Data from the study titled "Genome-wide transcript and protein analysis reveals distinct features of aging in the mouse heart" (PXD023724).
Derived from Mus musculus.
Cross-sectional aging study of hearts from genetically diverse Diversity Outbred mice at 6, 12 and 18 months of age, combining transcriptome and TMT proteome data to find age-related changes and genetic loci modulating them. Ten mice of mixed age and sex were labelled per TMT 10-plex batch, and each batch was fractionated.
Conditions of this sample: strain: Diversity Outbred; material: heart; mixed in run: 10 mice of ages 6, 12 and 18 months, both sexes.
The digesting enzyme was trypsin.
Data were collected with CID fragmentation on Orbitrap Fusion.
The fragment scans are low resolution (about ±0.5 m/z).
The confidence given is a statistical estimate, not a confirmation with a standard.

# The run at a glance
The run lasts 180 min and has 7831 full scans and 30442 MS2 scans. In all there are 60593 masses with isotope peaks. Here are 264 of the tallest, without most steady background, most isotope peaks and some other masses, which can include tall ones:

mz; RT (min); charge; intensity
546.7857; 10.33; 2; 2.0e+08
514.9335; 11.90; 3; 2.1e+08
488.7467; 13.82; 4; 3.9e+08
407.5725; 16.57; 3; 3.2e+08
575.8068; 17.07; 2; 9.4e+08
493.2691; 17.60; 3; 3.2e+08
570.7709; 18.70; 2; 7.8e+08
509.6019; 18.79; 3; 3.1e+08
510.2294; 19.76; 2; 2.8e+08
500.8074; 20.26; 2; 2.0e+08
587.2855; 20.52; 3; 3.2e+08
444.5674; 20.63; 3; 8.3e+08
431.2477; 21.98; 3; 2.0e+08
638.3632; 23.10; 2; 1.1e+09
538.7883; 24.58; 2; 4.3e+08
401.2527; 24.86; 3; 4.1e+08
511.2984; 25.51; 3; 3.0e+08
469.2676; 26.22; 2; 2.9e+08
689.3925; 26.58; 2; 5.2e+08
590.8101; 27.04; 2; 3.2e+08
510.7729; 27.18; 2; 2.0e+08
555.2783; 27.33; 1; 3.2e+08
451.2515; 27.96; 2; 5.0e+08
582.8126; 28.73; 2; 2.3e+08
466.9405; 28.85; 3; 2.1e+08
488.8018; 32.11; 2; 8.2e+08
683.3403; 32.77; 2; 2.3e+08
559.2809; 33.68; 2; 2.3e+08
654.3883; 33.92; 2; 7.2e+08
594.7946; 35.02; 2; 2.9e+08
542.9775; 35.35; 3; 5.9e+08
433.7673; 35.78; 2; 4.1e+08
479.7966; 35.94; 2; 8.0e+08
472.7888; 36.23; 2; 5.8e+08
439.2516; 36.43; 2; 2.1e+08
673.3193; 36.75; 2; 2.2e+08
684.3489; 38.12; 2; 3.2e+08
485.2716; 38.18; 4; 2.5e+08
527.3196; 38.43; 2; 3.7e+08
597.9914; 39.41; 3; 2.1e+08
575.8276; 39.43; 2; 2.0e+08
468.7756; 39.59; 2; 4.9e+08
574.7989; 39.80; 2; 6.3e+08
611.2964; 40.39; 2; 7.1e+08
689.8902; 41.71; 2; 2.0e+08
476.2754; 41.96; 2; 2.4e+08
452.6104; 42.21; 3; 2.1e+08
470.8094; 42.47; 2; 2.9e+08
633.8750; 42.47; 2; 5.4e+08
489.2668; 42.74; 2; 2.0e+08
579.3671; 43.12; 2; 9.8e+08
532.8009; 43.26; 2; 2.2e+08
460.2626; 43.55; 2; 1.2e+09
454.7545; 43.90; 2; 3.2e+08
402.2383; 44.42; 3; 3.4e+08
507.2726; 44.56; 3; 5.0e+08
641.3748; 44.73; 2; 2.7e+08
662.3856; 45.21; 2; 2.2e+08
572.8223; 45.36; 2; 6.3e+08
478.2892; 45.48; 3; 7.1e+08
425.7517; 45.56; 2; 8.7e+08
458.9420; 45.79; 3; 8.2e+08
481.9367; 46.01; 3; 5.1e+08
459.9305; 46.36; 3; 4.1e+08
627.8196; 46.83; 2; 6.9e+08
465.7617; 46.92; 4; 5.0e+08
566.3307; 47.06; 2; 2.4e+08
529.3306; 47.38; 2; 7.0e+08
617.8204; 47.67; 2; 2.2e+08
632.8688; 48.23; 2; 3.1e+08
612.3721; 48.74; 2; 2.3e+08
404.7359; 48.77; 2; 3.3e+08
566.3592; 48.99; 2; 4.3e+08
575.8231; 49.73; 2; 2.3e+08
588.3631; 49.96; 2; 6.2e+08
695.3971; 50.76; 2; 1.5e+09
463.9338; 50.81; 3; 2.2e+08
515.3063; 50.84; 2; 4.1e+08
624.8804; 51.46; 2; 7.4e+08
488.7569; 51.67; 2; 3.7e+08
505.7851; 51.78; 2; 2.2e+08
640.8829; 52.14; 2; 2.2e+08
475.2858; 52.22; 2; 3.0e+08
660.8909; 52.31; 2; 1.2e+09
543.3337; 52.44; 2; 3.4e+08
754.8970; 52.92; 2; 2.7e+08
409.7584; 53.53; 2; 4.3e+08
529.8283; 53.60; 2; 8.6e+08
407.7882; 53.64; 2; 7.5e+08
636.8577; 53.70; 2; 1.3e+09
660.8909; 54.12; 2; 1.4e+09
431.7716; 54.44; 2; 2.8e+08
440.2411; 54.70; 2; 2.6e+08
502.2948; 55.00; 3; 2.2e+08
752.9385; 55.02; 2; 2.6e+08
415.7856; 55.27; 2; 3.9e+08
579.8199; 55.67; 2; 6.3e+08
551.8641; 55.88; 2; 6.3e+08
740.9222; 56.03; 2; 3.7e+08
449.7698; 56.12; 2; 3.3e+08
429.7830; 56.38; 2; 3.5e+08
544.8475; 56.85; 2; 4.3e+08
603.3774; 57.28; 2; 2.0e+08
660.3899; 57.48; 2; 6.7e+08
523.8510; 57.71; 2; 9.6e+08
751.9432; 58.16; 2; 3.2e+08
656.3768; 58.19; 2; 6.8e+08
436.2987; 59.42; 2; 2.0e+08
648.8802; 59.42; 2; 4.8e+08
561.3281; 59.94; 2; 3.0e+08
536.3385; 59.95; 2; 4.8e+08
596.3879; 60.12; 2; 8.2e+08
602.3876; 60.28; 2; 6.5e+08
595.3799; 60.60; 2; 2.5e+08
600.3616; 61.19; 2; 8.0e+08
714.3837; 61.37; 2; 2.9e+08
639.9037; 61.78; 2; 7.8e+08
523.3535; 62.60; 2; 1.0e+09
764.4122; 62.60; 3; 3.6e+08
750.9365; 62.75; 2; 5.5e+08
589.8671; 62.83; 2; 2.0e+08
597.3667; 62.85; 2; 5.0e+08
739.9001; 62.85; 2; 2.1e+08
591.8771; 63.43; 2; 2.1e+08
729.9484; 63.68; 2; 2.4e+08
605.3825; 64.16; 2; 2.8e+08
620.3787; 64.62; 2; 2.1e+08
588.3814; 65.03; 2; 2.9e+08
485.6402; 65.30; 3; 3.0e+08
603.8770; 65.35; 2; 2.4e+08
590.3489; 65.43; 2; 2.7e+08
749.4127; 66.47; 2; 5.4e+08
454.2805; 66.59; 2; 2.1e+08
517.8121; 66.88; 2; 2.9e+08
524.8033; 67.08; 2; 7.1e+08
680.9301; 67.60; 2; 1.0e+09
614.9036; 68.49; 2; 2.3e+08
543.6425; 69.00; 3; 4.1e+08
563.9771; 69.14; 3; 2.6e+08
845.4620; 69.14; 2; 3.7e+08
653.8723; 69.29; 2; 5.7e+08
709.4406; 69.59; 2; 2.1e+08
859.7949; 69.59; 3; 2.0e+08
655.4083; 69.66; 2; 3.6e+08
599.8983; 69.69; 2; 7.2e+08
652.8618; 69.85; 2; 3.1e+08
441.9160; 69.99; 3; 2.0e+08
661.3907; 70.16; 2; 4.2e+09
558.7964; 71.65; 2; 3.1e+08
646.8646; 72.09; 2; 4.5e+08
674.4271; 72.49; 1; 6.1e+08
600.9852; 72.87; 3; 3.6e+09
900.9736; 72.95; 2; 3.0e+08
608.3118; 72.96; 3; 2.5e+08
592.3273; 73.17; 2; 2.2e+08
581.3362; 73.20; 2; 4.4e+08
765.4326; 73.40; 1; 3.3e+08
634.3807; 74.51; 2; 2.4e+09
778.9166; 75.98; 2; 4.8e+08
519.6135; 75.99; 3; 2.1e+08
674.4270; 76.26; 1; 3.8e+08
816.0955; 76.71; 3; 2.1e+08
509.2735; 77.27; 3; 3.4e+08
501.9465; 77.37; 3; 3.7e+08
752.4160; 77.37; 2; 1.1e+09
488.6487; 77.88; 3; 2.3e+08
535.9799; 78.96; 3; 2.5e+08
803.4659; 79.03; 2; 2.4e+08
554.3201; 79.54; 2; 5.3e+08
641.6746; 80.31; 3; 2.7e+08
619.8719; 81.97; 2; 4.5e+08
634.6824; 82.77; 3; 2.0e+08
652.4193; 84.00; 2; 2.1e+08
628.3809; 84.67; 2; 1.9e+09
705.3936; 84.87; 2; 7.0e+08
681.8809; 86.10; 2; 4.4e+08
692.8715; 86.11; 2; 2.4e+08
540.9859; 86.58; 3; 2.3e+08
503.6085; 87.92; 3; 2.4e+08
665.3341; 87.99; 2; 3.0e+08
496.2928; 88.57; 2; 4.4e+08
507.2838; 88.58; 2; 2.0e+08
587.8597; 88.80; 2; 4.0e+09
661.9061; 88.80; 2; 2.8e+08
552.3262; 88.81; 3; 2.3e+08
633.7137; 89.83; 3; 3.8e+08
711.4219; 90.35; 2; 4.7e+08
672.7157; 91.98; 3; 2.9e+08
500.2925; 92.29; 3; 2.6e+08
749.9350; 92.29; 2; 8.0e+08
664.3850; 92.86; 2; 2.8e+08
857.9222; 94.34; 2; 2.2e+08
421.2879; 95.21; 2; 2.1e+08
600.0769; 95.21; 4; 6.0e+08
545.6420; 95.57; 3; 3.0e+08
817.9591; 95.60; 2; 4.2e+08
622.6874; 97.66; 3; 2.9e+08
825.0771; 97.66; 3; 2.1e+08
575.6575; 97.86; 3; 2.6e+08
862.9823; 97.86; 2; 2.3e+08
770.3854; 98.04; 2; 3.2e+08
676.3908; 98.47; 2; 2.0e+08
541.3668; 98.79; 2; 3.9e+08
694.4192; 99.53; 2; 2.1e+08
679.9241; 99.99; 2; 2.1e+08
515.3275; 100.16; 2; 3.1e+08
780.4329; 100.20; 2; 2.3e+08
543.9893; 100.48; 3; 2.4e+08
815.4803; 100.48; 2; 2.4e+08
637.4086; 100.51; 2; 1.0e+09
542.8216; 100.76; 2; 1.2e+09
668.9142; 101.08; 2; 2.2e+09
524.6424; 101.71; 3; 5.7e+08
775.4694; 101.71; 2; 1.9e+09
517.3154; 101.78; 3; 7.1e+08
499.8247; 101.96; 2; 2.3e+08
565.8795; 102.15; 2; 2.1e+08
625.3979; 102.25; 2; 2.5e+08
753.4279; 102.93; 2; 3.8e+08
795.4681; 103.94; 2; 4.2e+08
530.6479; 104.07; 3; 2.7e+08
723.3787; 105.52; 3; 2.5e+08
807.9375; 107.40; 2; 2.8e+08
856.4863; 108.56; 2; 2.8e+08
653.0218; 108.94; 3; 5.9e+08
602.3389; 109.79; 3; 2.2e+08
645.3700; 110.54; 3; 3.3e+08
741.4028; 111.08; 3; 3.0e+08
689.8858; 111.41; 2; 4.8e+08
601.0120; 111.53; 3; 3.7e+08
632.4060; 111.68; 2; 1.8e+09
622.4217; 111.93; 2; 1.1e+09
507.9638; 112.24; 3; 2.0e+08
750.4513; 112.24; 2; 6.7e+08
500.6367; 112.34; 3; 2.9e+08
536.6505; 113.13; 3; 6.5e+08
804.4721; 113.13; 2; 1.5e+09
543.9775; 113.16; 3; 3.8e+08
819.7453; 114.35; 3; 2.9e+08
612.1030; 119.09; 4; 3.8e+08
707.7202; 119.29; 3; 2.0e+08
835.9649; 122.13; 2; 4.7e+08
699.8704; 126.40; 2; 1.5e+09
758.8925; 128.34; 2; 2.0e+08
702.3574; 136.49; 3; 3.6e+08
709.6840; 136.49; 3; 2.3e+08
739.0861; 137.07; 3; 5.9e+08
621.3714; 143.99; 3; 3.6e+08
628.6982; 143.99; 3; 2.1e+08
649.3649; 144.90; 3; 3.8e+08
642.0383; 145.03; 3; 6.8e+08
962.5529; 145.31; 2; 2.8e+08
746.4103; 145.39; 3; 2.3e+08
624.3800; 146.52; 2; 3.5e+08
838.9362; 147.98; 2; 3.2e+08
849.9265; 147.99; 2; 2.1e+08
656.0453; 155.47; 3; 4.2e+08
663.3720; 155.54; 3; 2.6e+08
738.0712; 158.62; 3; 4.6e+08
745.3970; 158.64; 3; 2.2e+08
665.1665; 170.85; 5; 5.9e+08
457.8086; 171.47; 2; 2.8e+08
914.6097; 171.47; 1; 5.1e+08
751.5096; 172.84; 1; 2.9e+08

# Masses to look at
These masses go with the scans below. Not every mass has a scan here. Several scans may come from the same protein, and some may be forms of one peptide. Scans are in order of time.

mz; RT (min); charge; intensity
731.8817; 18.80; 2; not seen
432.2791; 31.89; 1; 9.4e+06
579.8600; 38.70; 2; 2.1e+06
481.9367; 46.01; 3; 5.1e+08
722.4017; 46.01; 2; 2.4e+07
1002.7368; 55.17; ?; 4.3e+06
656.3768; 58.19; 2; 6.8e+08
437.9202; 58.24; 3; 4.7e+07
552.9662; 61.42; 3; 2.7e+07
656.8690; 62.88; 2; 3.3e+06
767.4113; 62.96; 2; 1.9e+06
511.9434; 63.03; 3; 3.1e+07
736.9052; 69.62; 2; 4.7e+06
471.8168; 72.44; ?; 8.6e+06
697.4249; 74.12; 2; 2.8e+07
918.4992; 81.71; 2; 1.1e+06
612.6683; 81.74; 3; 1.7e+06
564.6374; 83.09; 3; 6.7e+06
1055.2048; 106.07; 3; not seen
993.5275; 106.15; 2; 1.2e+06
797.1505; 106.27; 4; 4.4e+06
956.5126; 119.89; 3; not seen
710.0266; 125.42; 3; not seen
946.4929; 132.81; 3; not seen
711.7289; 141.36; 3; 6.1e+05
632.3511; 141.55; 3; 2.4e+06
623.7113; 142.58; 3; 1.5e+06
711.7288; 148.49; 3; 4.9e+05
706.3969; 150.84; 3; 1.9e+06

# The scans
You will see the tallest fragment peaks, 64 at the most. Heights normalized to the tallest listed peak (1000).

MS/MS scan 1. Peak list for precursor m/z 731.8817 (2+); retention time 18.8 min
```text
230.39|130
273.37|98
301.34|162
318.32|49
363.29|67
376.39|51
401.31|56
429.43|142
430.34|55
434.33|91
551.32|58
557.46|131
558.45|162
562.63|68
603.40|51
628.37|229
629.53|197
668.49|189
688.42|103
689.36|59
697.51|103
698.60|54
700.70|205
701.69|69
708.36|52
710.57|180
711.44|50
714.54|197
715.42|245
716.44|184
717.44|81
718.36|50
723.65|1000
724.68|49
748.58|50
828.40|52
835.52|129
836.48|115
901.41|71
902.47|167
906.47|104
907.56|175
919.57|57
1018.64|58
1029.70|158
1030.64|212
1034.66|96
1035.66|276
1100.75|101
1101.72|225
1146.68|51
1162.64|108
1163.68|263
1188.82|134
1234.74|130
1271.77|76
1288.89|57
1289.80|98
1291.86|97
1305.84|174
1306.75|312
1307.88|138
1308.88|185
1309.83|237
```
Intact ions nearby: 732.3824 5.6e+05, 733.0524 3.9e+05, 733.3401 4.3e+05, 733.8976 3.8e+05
Ion assignments: y(3) (363.29), y(4) (434.33), y(6) (748.58), y(7) (835.52), y(8) (906.47), y(9) (1034.66), y(10) (1162.64), b(1) (301.34), b(2) (429.43), b(3) (557.46), b(4) (628.37), b(5) (715.42), b(6) (901.41), b(7) (1029.70), b(8) (1100.75), b(10) (1288.89), b(5)-H2O (697.51), b(10)-NH3 (1271.77), a(1) (273.37), a(2) (401.31), b(2) iso1 (430.34)
Candidate peptides: {"(tmt)-AQQASWQASTR": "confident"}

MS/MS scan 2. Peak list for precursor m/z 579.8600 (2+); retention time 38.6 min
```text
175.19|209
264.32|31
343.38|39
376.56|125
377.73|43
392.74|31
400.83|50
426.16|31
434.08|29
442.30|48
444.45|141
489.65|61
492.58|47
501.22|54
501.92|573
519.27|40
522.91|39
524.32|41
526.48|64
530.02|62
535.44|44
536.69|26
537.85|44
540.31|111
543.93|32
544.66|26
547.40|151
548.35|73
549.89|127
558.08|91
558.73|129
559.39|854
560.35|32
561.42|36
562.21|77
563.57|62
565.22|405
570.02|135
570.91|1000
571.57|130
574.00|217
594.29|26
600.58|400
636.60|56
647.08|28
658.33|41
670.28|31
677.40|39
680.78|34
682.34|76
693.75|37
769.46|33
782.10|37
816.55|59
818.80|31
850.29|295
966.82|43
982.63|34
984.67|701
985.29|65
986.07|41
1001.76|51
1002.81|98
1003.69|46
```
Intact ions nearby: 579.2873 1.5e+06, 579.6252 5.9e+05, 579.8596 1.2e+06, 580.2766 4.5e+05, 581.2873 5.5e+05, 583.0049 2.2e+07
Ion assignments: y(1) (175.19), y(5) (600.58), y(7) (816.55), b(1) (343.38), b(3) (559.39), b(7) (984.67), y(3) or b(2) (444.45), precursor-H2O 2+ (570.91), b(3) iso1 (560.35)
Candidate peptides: {"(tmt)-LTDVGIRR": "probable"}

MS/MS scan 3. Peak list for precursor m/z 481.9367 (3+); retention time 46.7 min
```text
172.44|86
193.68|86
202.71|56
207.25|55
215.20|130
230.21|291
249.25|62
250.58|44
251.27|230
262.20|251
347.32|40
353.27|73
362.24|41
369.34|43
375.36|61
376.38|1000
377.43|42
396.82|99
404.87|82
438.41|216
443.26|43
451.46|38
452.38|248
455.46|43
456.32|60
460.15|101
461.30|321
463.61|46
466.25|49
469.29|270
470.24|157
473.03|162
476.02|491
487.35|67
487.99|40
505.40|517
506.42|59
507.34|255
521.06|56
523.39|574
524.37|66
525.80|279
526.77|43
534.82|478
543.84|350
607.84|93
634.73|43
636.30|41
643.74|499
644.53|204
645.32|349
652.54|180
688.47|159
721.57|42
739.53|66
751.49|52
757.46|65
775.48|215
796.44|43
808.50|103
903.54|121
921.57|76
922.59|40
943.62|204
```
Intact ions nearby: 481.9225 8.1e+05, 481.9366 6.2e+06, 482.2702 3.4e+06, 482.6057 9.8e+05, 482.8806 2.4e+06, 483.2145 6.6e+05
Ion assignments: y(1) (376.38), y(2) (505.40), y(3) (652.54), y(4) (739.53), y(5) (796.44), y(6) (943.62), b(1) 2+ (193.68), b(2) 2+ (251.27), b(4) 2+ (353.27), b(5) 2+ (396.82), b(7) 2+ (534.82), y(2)-H2O (487.35), b(6)-H2O (921.57), b(6)-H2O 2+ (461.30), b(7)-H2O 2+ (525.80), precursor-H2O 3+ (476.02), y(1) iso1 (377.43), y(2) iso1 (506.42)
Candidate peptides: {"(tmt)-RDFGSFEK(tmt)": "probable"}

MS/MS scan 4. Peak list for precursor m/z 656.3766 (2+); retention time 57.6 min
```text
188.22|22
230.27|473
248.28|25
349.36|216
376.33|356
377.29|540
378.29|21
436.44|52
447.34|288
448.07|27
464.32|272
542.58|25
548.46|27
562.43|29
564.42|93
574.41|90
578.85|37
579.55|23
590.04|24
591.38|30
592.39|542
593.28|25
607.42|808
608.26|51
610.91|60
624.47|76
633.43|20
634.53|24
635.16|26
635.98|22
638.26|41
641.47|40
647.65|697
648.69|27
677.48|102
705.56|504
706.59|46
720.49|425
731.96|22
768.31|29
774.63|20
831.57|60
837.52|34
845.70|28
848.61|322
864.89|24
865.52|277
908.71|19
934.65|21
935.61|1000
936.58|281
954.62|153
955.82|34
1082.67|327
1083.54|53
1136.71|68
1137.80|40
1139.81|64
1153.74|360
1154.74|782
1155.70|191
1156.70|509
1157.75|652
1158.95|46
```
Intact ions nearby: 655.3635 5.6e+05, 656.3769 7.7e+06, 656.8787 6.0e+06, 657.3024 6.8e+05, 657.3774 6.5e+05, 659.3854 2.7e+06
Ion assignments: y(1) (376.33), y(2) (447.34), y(3) (607.42), y(4) (720.49), y(5) (848.61), y(6) (935.61), b(1) (377.29), b(2) (464.32), b(3) (592.39), b(4) (705.56), b(5) (865.52), b(6) (936.58), y(5)-NH3 (831.57), b(3)-H2O (574.41), a(1) (349.36), a(2) (436.44), a(3) (564.42), a(4) (677.48), a(5) (837.52), precursor-H2O 2+ (647.65), b(1) iso1 (378.29), b(3) iso1 (593.28), y(3) iso1 (608.26), b(4) iso1 (706.59)
Candidate peptides: {"(tmt)-FSQIC(cam)AK(tmt)": "confident"}

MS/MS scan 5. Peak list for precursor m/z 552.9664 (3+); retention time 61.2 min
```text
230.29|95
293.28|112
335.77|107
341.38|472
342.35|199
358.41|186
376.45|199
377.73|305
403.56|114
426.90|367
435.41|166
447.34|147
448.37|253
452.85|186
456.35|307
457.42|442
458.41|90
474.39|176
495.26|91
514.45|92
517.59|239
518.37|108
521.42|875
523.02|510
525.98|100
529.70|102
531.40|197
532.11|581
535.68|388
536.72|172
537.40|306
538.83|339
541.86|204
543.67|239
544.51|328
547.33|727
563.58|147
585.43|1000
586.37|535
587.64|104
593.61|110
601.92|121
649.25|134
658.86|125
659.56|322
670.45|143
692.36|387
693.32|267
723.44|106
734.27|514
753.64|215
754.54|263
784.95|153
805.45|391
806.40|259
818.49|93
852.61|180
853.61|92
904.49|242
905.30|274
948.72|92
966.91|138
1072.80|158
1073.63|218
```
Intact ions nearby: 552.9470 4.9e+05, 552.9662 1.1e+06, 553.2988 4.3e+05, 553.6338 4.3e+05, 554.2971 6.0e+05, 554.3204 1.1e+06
Ion assignments: -
Candidate peptides: no reliable match

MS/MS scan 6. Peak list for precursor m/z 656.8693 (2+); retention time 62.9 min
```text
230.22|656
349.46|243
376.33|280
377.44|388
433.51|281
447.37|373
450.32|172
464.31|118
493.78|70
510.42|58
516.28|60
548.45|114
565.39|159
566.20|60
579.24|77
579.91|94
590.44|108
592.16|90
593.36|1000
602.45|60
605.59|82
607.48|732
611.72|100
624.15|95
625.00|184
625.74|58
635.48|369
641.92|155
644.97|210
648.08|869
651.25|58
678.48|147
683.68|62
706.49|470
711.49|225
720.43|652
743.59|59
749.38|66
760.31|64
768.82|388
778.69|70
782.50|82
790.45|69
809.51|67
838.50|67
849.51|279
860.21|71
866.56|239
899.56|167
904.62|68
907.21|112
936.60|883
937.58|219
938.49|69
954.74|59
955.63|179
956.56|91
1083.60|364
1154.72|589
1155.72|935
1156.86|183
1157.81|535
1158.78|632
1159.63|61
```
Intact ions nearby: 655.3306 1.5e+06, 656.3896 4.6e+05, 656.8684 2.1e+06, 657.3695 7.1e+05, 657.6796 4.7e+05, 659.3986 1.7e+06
Against scan 4, the neutral mass is about 0.99 Da heavier. Shared peaks include that scan's b(1), b(2), y(1), y(2), y(3) and y(4).
Ion assignments: y(1) (376.33), y(2) (447.37), y(3) (607.48), y(4) (720.43), y(5) (849.51), y(6) (936.60), b(1) (377.44), b(2) (464.31), b(3) (593.36), b(4) (706.49), b(5) (866.56), b(6) (937.58), y(3)-NH3 (590.44), a(1) (349.46), a(3) (565.39), a(4) (678.48), a(5) (838.50), precursor-H2O 2+ (648.08), b(6) iso1 (938.49)
Candidate peptides: {"(tmt)-FSQ(deam)IC(cam)AK(tmt)": "confident"}

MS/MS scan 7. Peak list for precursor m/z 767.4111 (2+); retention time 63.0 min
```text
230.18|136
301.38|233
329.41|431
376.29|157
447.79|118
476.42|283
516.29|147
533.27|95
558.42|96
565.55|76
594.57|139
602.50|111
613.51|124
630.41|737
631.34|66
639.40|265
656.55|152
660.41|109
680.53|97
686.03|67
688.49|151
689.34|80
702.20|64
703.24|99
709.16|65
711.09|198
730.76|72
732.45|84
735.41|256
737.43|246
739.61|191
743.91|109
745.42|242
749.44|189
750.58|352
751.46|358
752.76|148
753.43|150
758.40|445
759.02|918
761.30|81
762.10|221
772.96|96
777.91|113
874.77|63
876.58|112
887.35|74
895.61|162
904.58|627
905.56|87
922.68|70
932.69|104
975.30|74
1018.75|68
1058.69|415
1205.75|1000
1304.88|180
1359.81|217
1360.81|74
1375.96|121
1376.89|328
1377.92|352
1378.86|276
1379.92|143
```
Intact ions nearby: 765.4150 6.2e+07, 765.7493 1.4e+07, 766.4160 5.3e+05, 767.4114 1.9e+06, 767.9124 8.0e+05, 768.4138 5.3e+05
Ion assignments: y(4) (533.27), y(5) (630.41), y(7) (895.61), y(8) (1058.69), y(9) (1205.75), b(1) (329.41), b(2) (476.42), b(3) (639.40), b(5) (904.58), b(7) 2+ (558.42), b(9) (1359.81), b(9) 2+ (680.53), y(4)-NH3 (516.29), y(5)-NH3 (613.51), b(4)-NH3 (750.58), a(1) (301.38), a(4) (739.61), a(5) (876.58), b(4)-H2O or y(6)-H2O (749.44), precursor-H2O 2+ (758.40), y(5) iso1 (631.34), b(5) iso1 (905.56), b(9) iso1 (1360.81)
Candidate peptides: {"(tmt)-VFYQHPNLMR": "confident"}

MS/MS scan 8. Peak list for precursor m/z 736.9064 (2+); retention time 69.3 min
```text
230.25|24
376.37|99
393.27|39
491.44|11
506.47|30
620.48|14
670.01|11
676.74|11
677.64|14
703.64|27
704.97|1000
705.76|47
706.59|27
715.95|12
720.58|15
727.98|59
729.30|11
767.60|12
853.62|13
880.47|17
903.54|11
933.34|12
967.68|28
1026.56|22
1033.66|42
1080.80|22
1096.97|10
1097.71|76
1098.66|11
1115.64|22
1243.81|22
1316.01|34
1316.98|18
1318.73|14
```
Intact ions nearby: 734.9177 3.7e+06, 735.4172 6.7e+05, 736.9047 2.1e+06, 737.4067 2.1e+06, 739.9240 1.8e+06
Ion assignments: y(1) (376.37), y(2) (491.44), y(3) (620.48), y(6) (967.68), y(7) (1080.80), b(1) (393.27), b(2) (506.47), b(4) (706.59), b(5) (853.62), b(7) (1097.71), precursor-H2O 2+ (727.98), b(7) iso1 (1098.66)
Candidate peptides: {"(tmt)-YLSLM(ox)EDK(tmt)": "confident"}

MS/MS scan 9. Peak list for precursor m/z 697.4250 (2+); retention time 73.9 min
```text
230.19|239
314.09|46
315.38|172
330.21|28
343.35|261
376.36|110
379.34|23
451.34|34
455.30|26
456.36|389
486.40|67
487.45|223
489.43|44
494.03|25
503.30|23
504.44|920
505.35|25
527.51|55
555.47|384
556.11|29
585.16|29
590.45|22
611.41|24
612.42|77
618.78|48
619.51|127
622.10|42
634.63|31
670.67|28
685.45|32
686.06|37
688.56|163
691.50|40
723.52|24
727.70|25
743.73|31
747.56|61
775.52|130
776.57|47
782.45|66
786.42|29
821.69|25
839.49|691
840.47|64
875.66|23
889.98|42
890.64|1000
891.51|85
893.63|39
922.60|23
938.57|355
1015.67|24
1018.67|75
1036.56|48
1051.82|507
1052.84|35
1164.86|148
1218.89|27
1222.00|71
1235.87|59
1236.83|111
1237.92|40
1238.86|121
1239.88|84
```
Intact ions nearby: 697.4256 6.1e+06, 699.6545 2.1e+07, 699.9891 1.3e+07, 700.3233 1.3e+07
Ion assignments: y(1) (376.36), y(2) (504.44), y(3) (619.51), y(4) (782.45), y(5) (839.49), y(6) (938.57), y(7) (1051.82), b(1) (343.35), b(2) (456.36), b(3) (555.47), b(4) (612.42), b(5) (775.52), b(6) (890.64), b(7) (1018.67), y(2)-H2O (486.40), y(2)-NH3 (487.45), a(1) (315.38), a(3) (527.51), a(5) (747.56), precursor-H2O 2+ (688.56), y(2) iso1 (505.35), b(5) iso1 (776.57), y(5) iso1 (840.47), b(6) iso1 (891.51), y(7) iso1 (1052.84)
Candidate peptides: {"(tmt)-ILVGYDQK(tmt)": "confident"}

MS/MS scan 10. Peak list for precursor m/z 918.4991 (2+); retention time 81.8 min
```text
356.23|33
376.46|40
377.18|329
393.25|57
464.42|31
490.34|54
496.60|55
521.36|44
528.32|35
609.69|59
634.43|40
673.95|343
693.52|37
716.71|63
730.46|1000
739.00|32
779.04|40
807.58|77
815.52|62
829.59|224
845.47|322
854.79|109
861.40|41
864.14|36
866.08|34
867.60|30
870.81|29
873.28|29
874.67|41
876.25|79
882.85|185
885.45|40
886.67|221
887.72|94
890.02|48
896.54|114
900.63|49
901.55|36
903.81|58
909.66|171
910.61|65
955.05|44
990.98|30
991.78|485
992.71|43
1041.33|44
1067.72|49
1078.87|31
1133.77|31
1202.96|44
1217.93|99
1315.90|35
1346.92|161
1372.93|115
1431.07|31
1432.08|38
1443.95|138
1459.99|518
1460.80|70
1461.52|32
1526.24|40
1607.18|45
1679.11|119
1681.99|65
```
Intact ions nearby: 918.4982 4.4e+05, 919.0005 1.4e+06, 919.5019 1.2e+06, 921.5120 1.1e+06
Ion assignments: y(3) (377.18), y(4) (490.34), y(7) (845.47), y(9) (1315.90), y(10) (1372.93), y(11) (1443.95), b(1) (393.25), b(2) (464.42), b(3) (521.36), b(4) (634.43), b(5) (991.78), b(7) (1217.93), b(8) (1346.92), b(8) 2+ (673.95), b(9) (1459.99), b(11) 2+ (829.59), a(9) (1432.08), b(9) 2+ or y(6)-H2O (730.46), precursor-H2O 2+ (909.66), b(5) iso1 (992.71), b(9) iso1 (1460.80)
Candidate peptides: {"(tmt)-YAGLK(tmt)PEELPTC(cam)": "confident"}

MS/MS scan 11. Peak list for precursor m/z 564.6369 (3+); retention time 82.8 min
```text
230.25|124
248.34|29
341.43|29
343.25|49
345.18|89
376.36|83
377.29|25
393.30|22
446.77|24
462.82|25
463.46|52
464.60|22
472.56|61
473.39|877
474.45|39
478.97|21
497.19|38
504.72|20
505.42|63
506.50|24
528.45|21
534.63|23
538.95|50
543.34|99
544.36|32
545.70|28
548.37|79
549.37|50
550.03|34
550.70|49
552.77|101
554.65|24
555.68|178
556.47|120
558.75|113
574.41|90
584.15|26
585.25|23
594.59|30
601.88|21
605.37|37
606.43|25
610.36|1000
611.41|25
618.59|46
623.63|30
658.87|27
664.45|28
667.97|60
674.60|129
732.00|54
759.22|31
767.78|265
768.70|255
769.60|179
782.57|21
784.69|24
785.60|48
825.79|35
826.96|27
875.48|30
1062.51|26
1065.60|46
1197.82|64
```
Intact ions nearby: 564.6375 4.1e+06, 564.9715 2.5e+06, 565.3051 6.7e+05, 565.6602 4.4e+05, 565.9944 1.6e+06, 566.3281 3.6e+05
Ion assignments: y(1) (376.36), y(2) (473.39), y(3) (610.36), y(6) 2+ (462.82), y(9) 2+ (674.60), b(1) (345.18), b(3) (605.37), b(9) 2+ (658.87), b(7)-NH3 (1065.60), precursor-H2O 3+ (558.75), y(1) iso1 (377.29), y(2) iso1 (474.45), y(3) iso1 (611.41)
Candidate peptides: {"(tmt)-DFIYVSQDPK(tmt) with a sodium ion in place of a proton (+21.982 Da) (unlocalised)": "probable"}

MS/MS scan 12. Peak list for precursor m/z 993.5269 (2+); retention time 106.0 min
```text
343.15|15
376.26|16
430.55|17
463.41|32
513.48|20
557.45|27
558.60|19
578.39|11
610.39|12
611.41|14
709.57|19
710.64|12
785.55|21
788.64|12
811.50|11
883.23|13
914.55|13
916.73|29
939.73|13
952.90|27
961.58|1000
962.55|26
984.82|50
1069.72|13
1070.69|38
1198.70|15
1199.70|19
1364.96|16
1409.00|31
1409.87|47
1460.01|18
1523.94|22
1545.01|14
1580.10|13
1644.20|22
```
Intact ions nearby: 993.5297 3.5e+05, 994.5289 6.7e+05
Ion assignments: y(2) (463.41), y(4) (709.57), y(10) (1409.00), b(6) (916.73)
Candidate peptides: {"(tmt)-LSM(ox)PIEC(cam)AEVFSK(tmt) with an M+1 precursor": "probable"}

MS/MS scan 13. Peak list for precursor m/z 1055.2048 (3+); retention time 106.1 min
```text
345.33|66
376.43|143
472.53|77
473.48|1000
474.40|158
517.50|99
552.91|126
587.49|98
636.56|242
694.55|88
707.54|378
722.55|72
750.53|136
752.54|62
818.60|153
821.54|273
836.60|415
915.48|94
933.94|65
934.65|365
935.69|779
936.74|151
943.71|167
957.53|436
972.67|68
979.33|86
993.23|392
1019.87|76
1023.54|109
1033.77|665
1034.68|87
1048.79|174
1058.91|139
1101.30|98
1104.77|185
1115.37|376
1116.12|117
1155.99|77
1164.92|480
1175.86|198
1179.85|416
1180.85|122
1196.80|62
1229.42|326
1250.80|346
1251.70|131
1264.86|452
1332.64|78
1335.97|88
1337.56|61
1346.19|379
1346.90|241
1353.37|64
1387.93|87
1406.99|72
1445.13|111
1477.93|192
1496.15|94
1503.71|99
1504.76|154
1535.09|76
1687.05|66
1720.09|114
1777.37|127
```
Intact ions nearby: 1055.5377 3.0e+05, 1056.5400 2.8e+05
Ion assignments: y(1) (376.43), y(2) (473.48), y(3) (636.56), y(4) (707.54), y(5) (836.60), y(6) (935.69), y(7) (1048.79), y(8) (1179.85), y(9) (1250.80), y(10) (1387.93), y(10) 2+ (694.55), y(11) (1445.13), y(14) (1687.05), y(16) 2+ (915.48), y(24) 2+ (1353.37), b(1) (345.33), b(4) (587.49), b(5) (750.53), b(6) (821.54), b(7) (934.65), b(8) (1033.77), b(8) 2+ (517.50), b(9) (1104.77), b(9) 2+ (552.91), b(10) (1175.86), b(12) (1406.99), b(13) (1477.93), b(14) (1535.09), b(16) (1720.09), b(18) 2+ (957.53), b(19) 2+ (993.23), b(20) 2+ (1058.91), b(21) 2+ (1115.37), b(22) 2+ (1164.92), b(23) 2+ (1229.42), b(24) 2+ (1264.86), b(25) 2+ (1346.19), y(5)-H2O (818.60), a(5) (722.55), y(2) iso1 (474.40), y(6) iso1 (936.74), b(8) iso1 (1034.68), y(8) iso1 (1180.85), y(9) iso1 (1251.70)
Candidate peptides: {"(tmt)-DGGQYALVAAC(cam)AAGGQGHAMIVEAYPK(tmt)": "confident"}

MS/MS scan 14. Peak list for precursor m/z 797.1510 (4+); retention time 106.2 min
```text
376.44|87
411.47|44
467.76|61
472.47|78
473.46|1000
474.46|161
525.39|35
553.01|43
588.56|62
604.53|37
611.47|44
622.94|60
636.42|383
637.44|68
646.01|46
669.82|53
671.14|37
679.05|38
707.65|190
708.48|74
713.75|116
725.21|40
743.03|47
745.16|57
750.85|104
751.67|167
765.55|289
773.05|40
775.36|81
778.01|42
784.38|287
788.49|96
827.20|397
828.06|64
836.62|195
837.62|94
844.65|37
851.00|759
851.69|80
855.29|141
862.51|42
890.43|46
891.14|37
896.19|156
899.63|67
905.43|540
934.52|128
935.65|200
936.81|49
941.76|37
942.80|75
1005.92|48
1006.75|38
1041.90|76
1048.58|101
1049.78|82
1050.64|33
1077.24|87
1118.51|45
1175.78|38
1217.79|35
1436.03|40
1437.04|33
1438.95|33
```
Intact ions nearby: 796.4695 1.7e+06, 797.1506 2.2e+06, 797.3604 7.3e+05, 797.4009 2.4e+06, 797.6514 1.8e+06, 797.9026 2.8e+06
Ion assignments: -
Candidate peptides: no confident match

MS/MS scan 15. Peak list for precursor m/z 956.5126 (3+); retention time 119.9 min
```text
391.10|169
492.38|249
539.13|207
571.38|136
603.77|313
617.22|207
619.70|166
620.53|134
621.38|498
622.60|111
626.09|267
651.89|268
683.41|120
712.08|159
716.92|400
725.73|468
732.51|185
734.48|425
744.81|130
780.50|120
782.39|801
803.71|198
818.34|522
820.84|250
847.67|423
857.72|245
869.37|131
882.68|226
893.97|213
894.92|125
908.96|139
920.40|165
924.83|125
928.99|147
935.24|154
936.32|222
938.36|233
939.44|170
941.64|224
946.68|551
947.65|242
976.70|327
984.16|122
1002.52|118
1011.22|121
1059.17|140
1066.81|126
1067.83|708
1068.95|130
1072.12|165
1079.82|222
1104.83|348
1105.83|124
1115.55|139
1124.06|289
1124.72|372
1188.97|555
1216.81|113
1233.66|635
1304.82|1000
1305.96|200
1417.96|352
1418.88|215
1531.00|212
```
Ion assignments: -
Candidate peptides: unassigned

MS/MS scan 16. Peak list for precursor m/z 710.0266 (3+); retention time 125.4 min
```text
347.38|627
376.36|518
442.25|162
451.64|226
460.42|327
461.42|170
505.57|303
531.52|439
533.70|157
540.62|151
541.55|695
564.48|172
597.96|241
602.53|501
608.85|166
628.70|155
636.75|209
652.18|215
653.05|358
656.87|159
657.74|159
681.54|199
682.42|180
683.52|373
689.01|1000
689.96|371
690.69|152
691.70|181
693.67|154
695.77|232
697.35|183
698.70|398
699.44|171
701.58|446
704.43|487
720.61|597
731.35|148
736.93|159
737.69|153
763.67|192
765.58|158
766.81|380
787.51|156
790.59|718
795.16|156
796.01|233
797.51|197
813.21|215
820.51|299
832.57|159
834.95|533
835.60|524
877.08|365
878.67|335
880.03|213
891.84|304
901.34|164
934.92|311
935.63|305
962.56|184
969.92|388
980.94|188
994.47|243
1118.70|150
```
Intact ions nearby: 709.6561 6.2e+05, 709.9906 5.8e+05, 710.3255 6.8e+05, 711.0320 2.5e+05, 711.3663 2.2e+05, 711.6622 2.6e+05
Ion assignments: y(3) (347.38), y(4) (460.42), y(5) (531.52), y(6) (602.53), y(8) (820.51), y(11) (1118.70), b(8) 2+ (597.96), b(10) 2+ (720.61), b(13) 2+ (834.95), b(14) 2+ (891.84), b(12)-H2O 2+ (790.59), precursor-H2O 3+ (704.43)
Candidate peptides: {"(tmt)-YNEVM(ox)QALNMSAALTAR": "confident"}

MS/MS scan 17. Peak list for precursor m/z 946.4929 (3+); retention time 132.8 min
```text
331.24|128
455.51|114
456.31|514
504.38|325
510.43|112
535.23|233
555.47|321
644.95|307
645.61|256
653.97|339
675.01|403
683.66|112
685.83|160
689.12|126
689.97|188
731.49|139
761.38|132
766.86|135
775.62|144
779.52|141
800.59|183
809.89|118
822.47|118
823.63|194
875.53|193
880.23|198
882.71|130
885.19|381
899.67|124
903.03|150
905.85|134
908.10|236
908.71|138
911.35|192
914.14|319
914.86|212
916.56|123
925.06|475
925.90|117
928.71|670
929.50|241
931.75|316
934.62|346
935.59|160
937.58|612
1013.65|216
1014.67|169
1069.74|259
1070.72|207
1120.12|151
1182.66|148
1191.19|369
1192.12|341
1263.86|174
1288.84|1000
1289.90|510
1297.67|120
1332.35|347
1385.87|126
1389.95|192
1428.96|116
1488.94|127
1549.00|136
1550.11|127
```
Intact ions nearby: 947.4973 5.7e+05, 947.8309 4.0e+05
Ion assignments: y(4) (456.31), y(7) (779.52), y(9) 2+ (504.38), y(12) (1288.84), y(12) 2+ (644.95), y(13) (1389.95), y(15) 2+ (766.86), b(7) (1013.65), b(10) 2+ (689.12), b(12) (1549.00), b(13) 2+ (823.63), b(20) 2+ (1191.19), y(5) or b(3) (555.47), b(7) iso1 (1014.67), y(12) iso1 (1289.90), b(12) iso1 (1550.11)
Candidate peptides: {"(tmt)-VPEPFTLYEAATPPSLDHSVPPSR with an M+1 precursor": "likely"}

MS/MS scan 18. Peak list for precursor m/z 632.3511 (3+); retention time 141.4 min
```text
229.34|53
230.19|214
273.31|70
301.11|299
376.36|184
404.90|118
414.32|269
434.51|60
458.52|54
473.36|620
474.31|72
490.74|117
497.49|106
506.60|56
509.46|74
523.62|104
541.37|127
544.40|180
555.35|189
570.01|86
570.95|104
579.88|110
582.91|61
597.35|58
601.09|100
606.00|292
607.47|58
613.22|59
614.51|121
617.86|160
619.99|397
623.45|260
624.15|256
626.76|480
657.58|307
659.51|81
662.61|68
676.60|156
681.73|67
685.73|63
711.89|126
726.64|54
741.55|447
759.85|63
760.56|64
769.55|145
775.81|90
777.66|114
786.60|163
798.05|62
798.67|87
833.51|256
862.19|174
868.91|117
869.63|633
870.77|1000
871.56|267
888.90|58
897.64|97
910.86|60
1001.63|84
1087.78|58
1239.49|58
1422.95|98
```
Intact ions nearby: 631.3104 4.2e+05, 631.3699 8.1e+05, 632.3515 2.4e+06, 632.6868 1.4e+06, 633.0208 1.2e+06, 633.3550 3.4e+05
Ion assignments: y(1) (376.36), y(2) (473.36), y(3) (544.40), y(4) (657.58), y(5) 2+ (404.90), y(10) 2+ (741.55), y(11) 2+ (798.05), b(1) (301.11), b(2) (414.32), b(7) (1087.78), b(8) 2+ (619.99), b(9) 2+ (676.60), b(10) 2+ (711.89), b(11) 2+ (760.56), precursor-H2O 3+ (626.76), y(2) iso1 (474.31)
Candidate peptides: {"(tmt)-ALPFWNEEIAPK(tmt) with a sodium ion in place of a proton (+21.982 Da) (unlocalised)": "probable"}

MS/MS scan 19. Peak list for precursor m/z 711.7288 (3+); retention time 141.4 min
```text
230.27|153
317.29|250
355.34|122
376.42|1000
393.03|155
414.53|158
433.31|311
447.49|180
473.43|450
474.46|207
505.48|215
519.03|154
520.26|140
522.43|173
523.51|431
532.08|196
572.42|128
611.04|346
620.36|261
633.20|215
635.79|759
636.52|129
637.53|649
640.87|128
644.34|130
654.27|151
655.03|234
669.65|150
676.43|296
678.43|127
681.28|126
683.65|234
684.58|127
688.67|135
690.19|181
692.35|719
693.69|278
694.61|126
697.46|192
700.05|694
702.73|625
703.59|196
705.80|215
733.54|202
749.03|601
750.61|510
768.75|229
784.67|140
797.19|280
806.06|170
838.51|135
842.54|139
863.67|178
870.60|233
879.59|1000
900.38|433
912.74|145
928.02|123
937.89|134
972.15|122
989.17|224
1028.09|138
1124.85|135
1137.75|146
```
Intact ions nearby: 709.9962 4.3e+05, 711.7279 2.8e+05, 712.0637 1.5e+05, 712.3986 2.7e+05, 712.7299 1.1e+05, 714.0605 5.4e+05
Ion assignments: y(1) (376.42), y(2) (523.51), y(3) (637.53), y(4) (750.61), y(5) (863.67), y(7) (1124.85), b(1) (317.29), b(9) 2+ (635.79), b(10) 2+ (692.35), b(11) 2+ (749.03), b(12) 2+ (806.06), b(13) 2+ (879.59), y(4)-NH3 (733.54), b(12)-H2O 2+ (797.19), b(13)-H2O 2+ (870.60), y(2)-H2O or b(7) 2+ (505.48), y(9) 2+ or b(10)-H2O 2+ (683.65)
Candidate peptides: {"(tmt)-SPPQEQINM(ox)LLNFK(tmt)": "confident"}

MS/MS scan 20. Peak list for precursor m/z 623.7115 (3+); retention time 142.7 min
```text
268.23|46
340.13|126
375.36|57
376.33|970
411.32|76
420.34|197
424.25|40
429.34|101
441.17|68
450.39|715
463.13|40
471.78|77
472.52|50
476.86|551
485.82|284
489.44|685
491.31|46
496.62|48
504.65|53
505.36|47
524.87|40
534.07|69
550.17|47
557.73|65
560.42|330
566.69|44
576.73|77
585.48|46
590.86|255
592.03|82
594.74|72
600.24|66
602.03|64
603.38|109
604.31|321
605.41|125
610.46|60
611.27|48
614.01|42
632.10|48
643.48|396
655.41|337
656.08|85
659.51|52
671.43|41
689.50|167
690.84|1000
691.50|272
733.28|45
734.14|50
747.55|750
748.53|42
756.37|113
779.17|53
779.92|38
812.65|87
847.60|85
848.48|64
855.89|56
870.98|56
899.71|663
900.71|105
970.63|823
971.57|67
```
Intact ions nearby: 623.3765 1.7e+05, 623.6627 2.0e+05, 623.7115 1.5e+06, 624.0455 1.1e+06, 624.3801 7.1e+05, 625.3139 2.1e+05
Ion assignments: y(1) (376.33), y(2) (489.44), y(3) (560.42), y(4) (689.50), y(6) (899.71), y(6) 2+ (450.39), b(4) (756.37), b(5) 2+ (429.34), b(6) (970.63), b(6) 2+ (485.82), b(8) 2+ (590.86), b(9) 2+ (655.41), b(10) 2+ (690.84), b(11) 2+ (747.55), y(4)-H2O (671.43), b(6)-H2O 2+ (476.86), y(6) iso1 (900.71), b(6) iso1 (971.57)
Candidate peptides: {"(tmt)-HLFETLPIEALK(tmt)": "confident"}

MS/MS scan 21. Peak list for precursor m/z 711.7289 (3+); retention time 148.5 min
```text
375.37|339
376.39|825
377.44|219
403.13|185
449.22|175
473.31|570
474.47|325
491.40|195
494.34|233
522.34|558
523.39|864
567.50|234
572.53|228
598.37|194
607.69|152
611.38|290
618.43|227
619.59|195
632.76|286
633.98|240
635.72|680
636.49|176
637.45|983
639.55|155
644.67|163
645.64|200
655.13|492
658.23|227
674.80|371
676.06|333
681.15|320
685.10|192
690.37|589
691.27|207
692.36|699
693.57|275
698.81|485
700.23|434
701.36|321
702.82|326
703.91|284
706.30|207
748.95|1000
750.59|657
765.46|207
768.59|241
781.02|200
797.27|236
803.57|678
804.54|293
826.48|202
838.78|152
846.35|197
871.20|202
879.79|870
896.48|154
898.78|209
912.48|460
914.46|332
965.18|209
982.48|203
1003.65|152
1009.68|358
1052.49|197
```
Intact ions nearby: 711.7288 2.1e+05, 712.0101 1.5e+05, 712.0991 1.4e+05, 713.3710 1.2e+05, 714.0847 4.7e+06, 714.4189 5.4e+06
Same precursor as scan 19, but 7 min later. Recurring here: scan 19's b(9) 2+, b(10) 2+, b(11) 2+, b(13) 2+, y(1), y(2), y(3) and y(4).
Ion assignments: y(1) (376.39), y(2) (523.39), y(3) (637.45), y(4) (750.59), b(4) (639.55), b(5) (768.59), b(6) (896.48), b(7) (1009.68), b(9) 2+ (635.72), b(10) 2+ (692.36), b(11) 2+ (748.95), b(13) 2+ (879.79), y(1) iso1 (377.44)
Candidate peptides: {"(tmt)-SPPQEQINM(ox)LLNFK(tmt)": "confident"}

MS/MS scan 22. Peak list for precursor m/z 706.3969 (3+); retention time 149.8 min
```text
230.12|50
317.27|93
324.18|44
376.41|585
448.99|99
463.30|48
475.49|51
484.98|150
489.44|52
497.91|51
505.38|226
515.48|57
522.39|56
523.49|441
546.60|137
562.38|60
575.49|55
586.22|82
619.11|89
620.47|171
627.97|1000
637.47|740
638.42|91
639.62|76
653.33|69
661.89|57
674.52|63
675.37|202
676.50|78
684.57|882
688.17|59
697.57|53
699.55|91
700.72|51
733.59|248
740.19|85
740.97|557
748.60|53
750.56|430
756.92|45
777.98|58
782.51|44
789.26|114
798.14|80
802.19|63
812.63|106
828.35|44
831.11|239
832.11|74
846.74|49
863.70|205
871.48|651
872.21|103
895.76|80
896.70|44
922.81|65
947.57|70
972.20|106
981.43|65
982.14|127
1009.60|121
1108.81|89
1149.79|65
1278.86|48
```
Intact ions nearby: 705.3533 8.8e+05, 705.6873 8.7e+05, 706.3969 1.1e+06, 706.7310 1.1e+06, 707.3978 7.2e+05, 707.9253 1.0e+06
Against scan 19, this peptide measures about 16.00 Da lighter. Shared peaks include that scan's b(1), y(1), y(2), y(3), y(4) and y(5). Moved by the same mass, divided by the ion's charge: scan 19's b(9) 2+ to 627.97, b(10) 2+ to 684.57, b(11) 2+ to 740.97, b(12) 2+ to 798.14, b(13) 2+ to 871.48.
Ion assignments: y(1) (376.41), y(2) (523.49), y(3) (637.47), y(4) (750.56), y(5) (863.70), y(6) 2+ (497.91), y(7) (1108.81), y(10) 2+ (740.19), b(1) (317.27), b(6) 2+ (448.99), b(7) (1009.60), b(8) 2+ (562.38), b(9) 2+ (627.97), b(10) 2+ (684.57), b(11) 2+ (740.97), b(12) 2+ (798.14), b(13) 2+ (871.48), y(3)-NH3 (620.47), y(4)-NH3 (733.59), b(9)-H2O 2+ (619.11), b(12)-H2O 2+ (789.26), b(7) 2+ or y(2)-H2O (505.38), y(9) 2+ or b(10)-H2O 2+ (675.37), y(3) iso1 (638.42)
Candidate peptides: {"(tmt)-SPPQEQINMLLNFK(tmt)": "confident"}

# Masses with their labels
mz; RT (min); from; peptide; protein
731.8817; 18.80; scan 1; (tmt)-AQQASWQASTR; Apob
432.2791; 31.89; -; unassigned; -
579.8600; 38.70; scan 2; (tmt)-LTDVGIRR; Acadl
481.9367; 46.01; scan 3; (tmt)-RDFGSFEK(tmt); Sod2
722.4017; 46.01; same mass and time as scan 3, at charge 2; (tmt)-RDFGSFEK(tmt); Sod2
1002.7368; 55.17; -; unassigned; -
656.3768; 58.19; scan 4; (tmt)-FSQIC(cam)AK(tmt); Atp5f1e
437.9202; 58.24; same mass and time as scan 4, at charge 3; (tmt)-FSQIC(cam)AK(tmt); Atp5f1e
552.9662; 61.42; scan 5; unassigned; -
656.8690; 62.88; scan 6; (tmt)-FSQ(deam)IC(cam)AK(tmt); Atp5f1e
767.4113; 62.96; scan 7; (tmt)-VFYQHPNLMR; Ryr2 (or a close relative)
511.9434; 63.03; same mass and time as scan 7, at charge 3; (tmt)-VFYQHPNLMR; Ryr2 (or a close relative)
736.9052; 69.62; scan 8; (tmt)-YLSLM(ox)EDK(tmt); Ryr2
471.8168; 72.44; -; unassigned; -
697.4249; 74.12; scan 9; (tmt)-ILVGYDQK(tmt); Ca4
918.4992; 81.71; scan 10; (tmt)-YAGLK(tmt)PEELPTC(cam); Pgam2
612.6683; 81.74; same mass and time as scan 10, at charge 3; (tmt)-YAGLK(tmt)PEELPTC(cam); Pgam2
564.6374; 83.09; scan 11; (tmt)-DFIYVSQDPK(tmt) with a sodium ion in place of a proton (+21.982 Da) (unlocalised); Hadhb
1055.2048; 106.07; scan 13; (tmt)-DGGQYALVAAC(cam)AAGGQGHAMIVEAYPK(tmt); Hadhb
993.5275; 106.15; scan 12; (tmt)-LSM(ox)PIEC(cam)AEVFSK(tmt) with an M+1 precursor; Ryr2
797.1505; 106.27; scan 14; unassigned; -
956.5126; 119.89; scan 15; unassigned; -
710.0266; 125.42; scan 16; (tmt)-YNEVM(ox)QALNMSAALTAR; Ryr2
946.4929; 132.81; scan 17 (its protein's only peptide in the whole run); (tmt)-VPEPFTLYEAATPPSLDHSVPPSR with an M+1 precursor (uncertain); Ppp1r12c, if the peptide is right (rests on one peptide)
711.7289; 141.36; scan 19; (tmt)-SPPQEQINM(ox)LLNFK(tmt); Ryr2
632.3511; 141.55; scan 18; (tmt)-ALPFWNEEIAPK(tmt) and a sodium ion in place of a proton (+21.982 Da), position not fixed by the fragments; Pgam2
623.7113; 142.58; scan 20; (tmt)-HLFETLPIEALK(tmt); Xirp2
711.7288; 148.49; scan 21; (tmt)-SPPQEQINM(ox)LLNFK(tmt); Ryr2
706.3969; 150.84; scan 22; (tmt)-SPPQEQINMLLNFK(tmt); Ryr2

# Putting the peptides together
- Scans 7, 8, 12, 16, 19, 21 and 22: 5 peptides of Ryanodine receptor 2 (Ryr2, E9Q401). These scans cover residues 305-312, 1304-1316, 1943-1959, 1966-1979 and 2153-2162 of its 4966 residues. 1 of the peptides could also come from a close relative.
- Scans 10 and 18: 2 peptides of Phosphoglycerate mutase 2 (Pgam2, O70250). These scans cover residues 142-153 and 163-174 of its 253 residues.
- Scans 11 and 13: 2 peptides of Trifunctional enzyme subunit beta, mitochondrial (Hadhb, Q99JY0). These scans cover residues 340-349 and 449-475 of its 475 residues.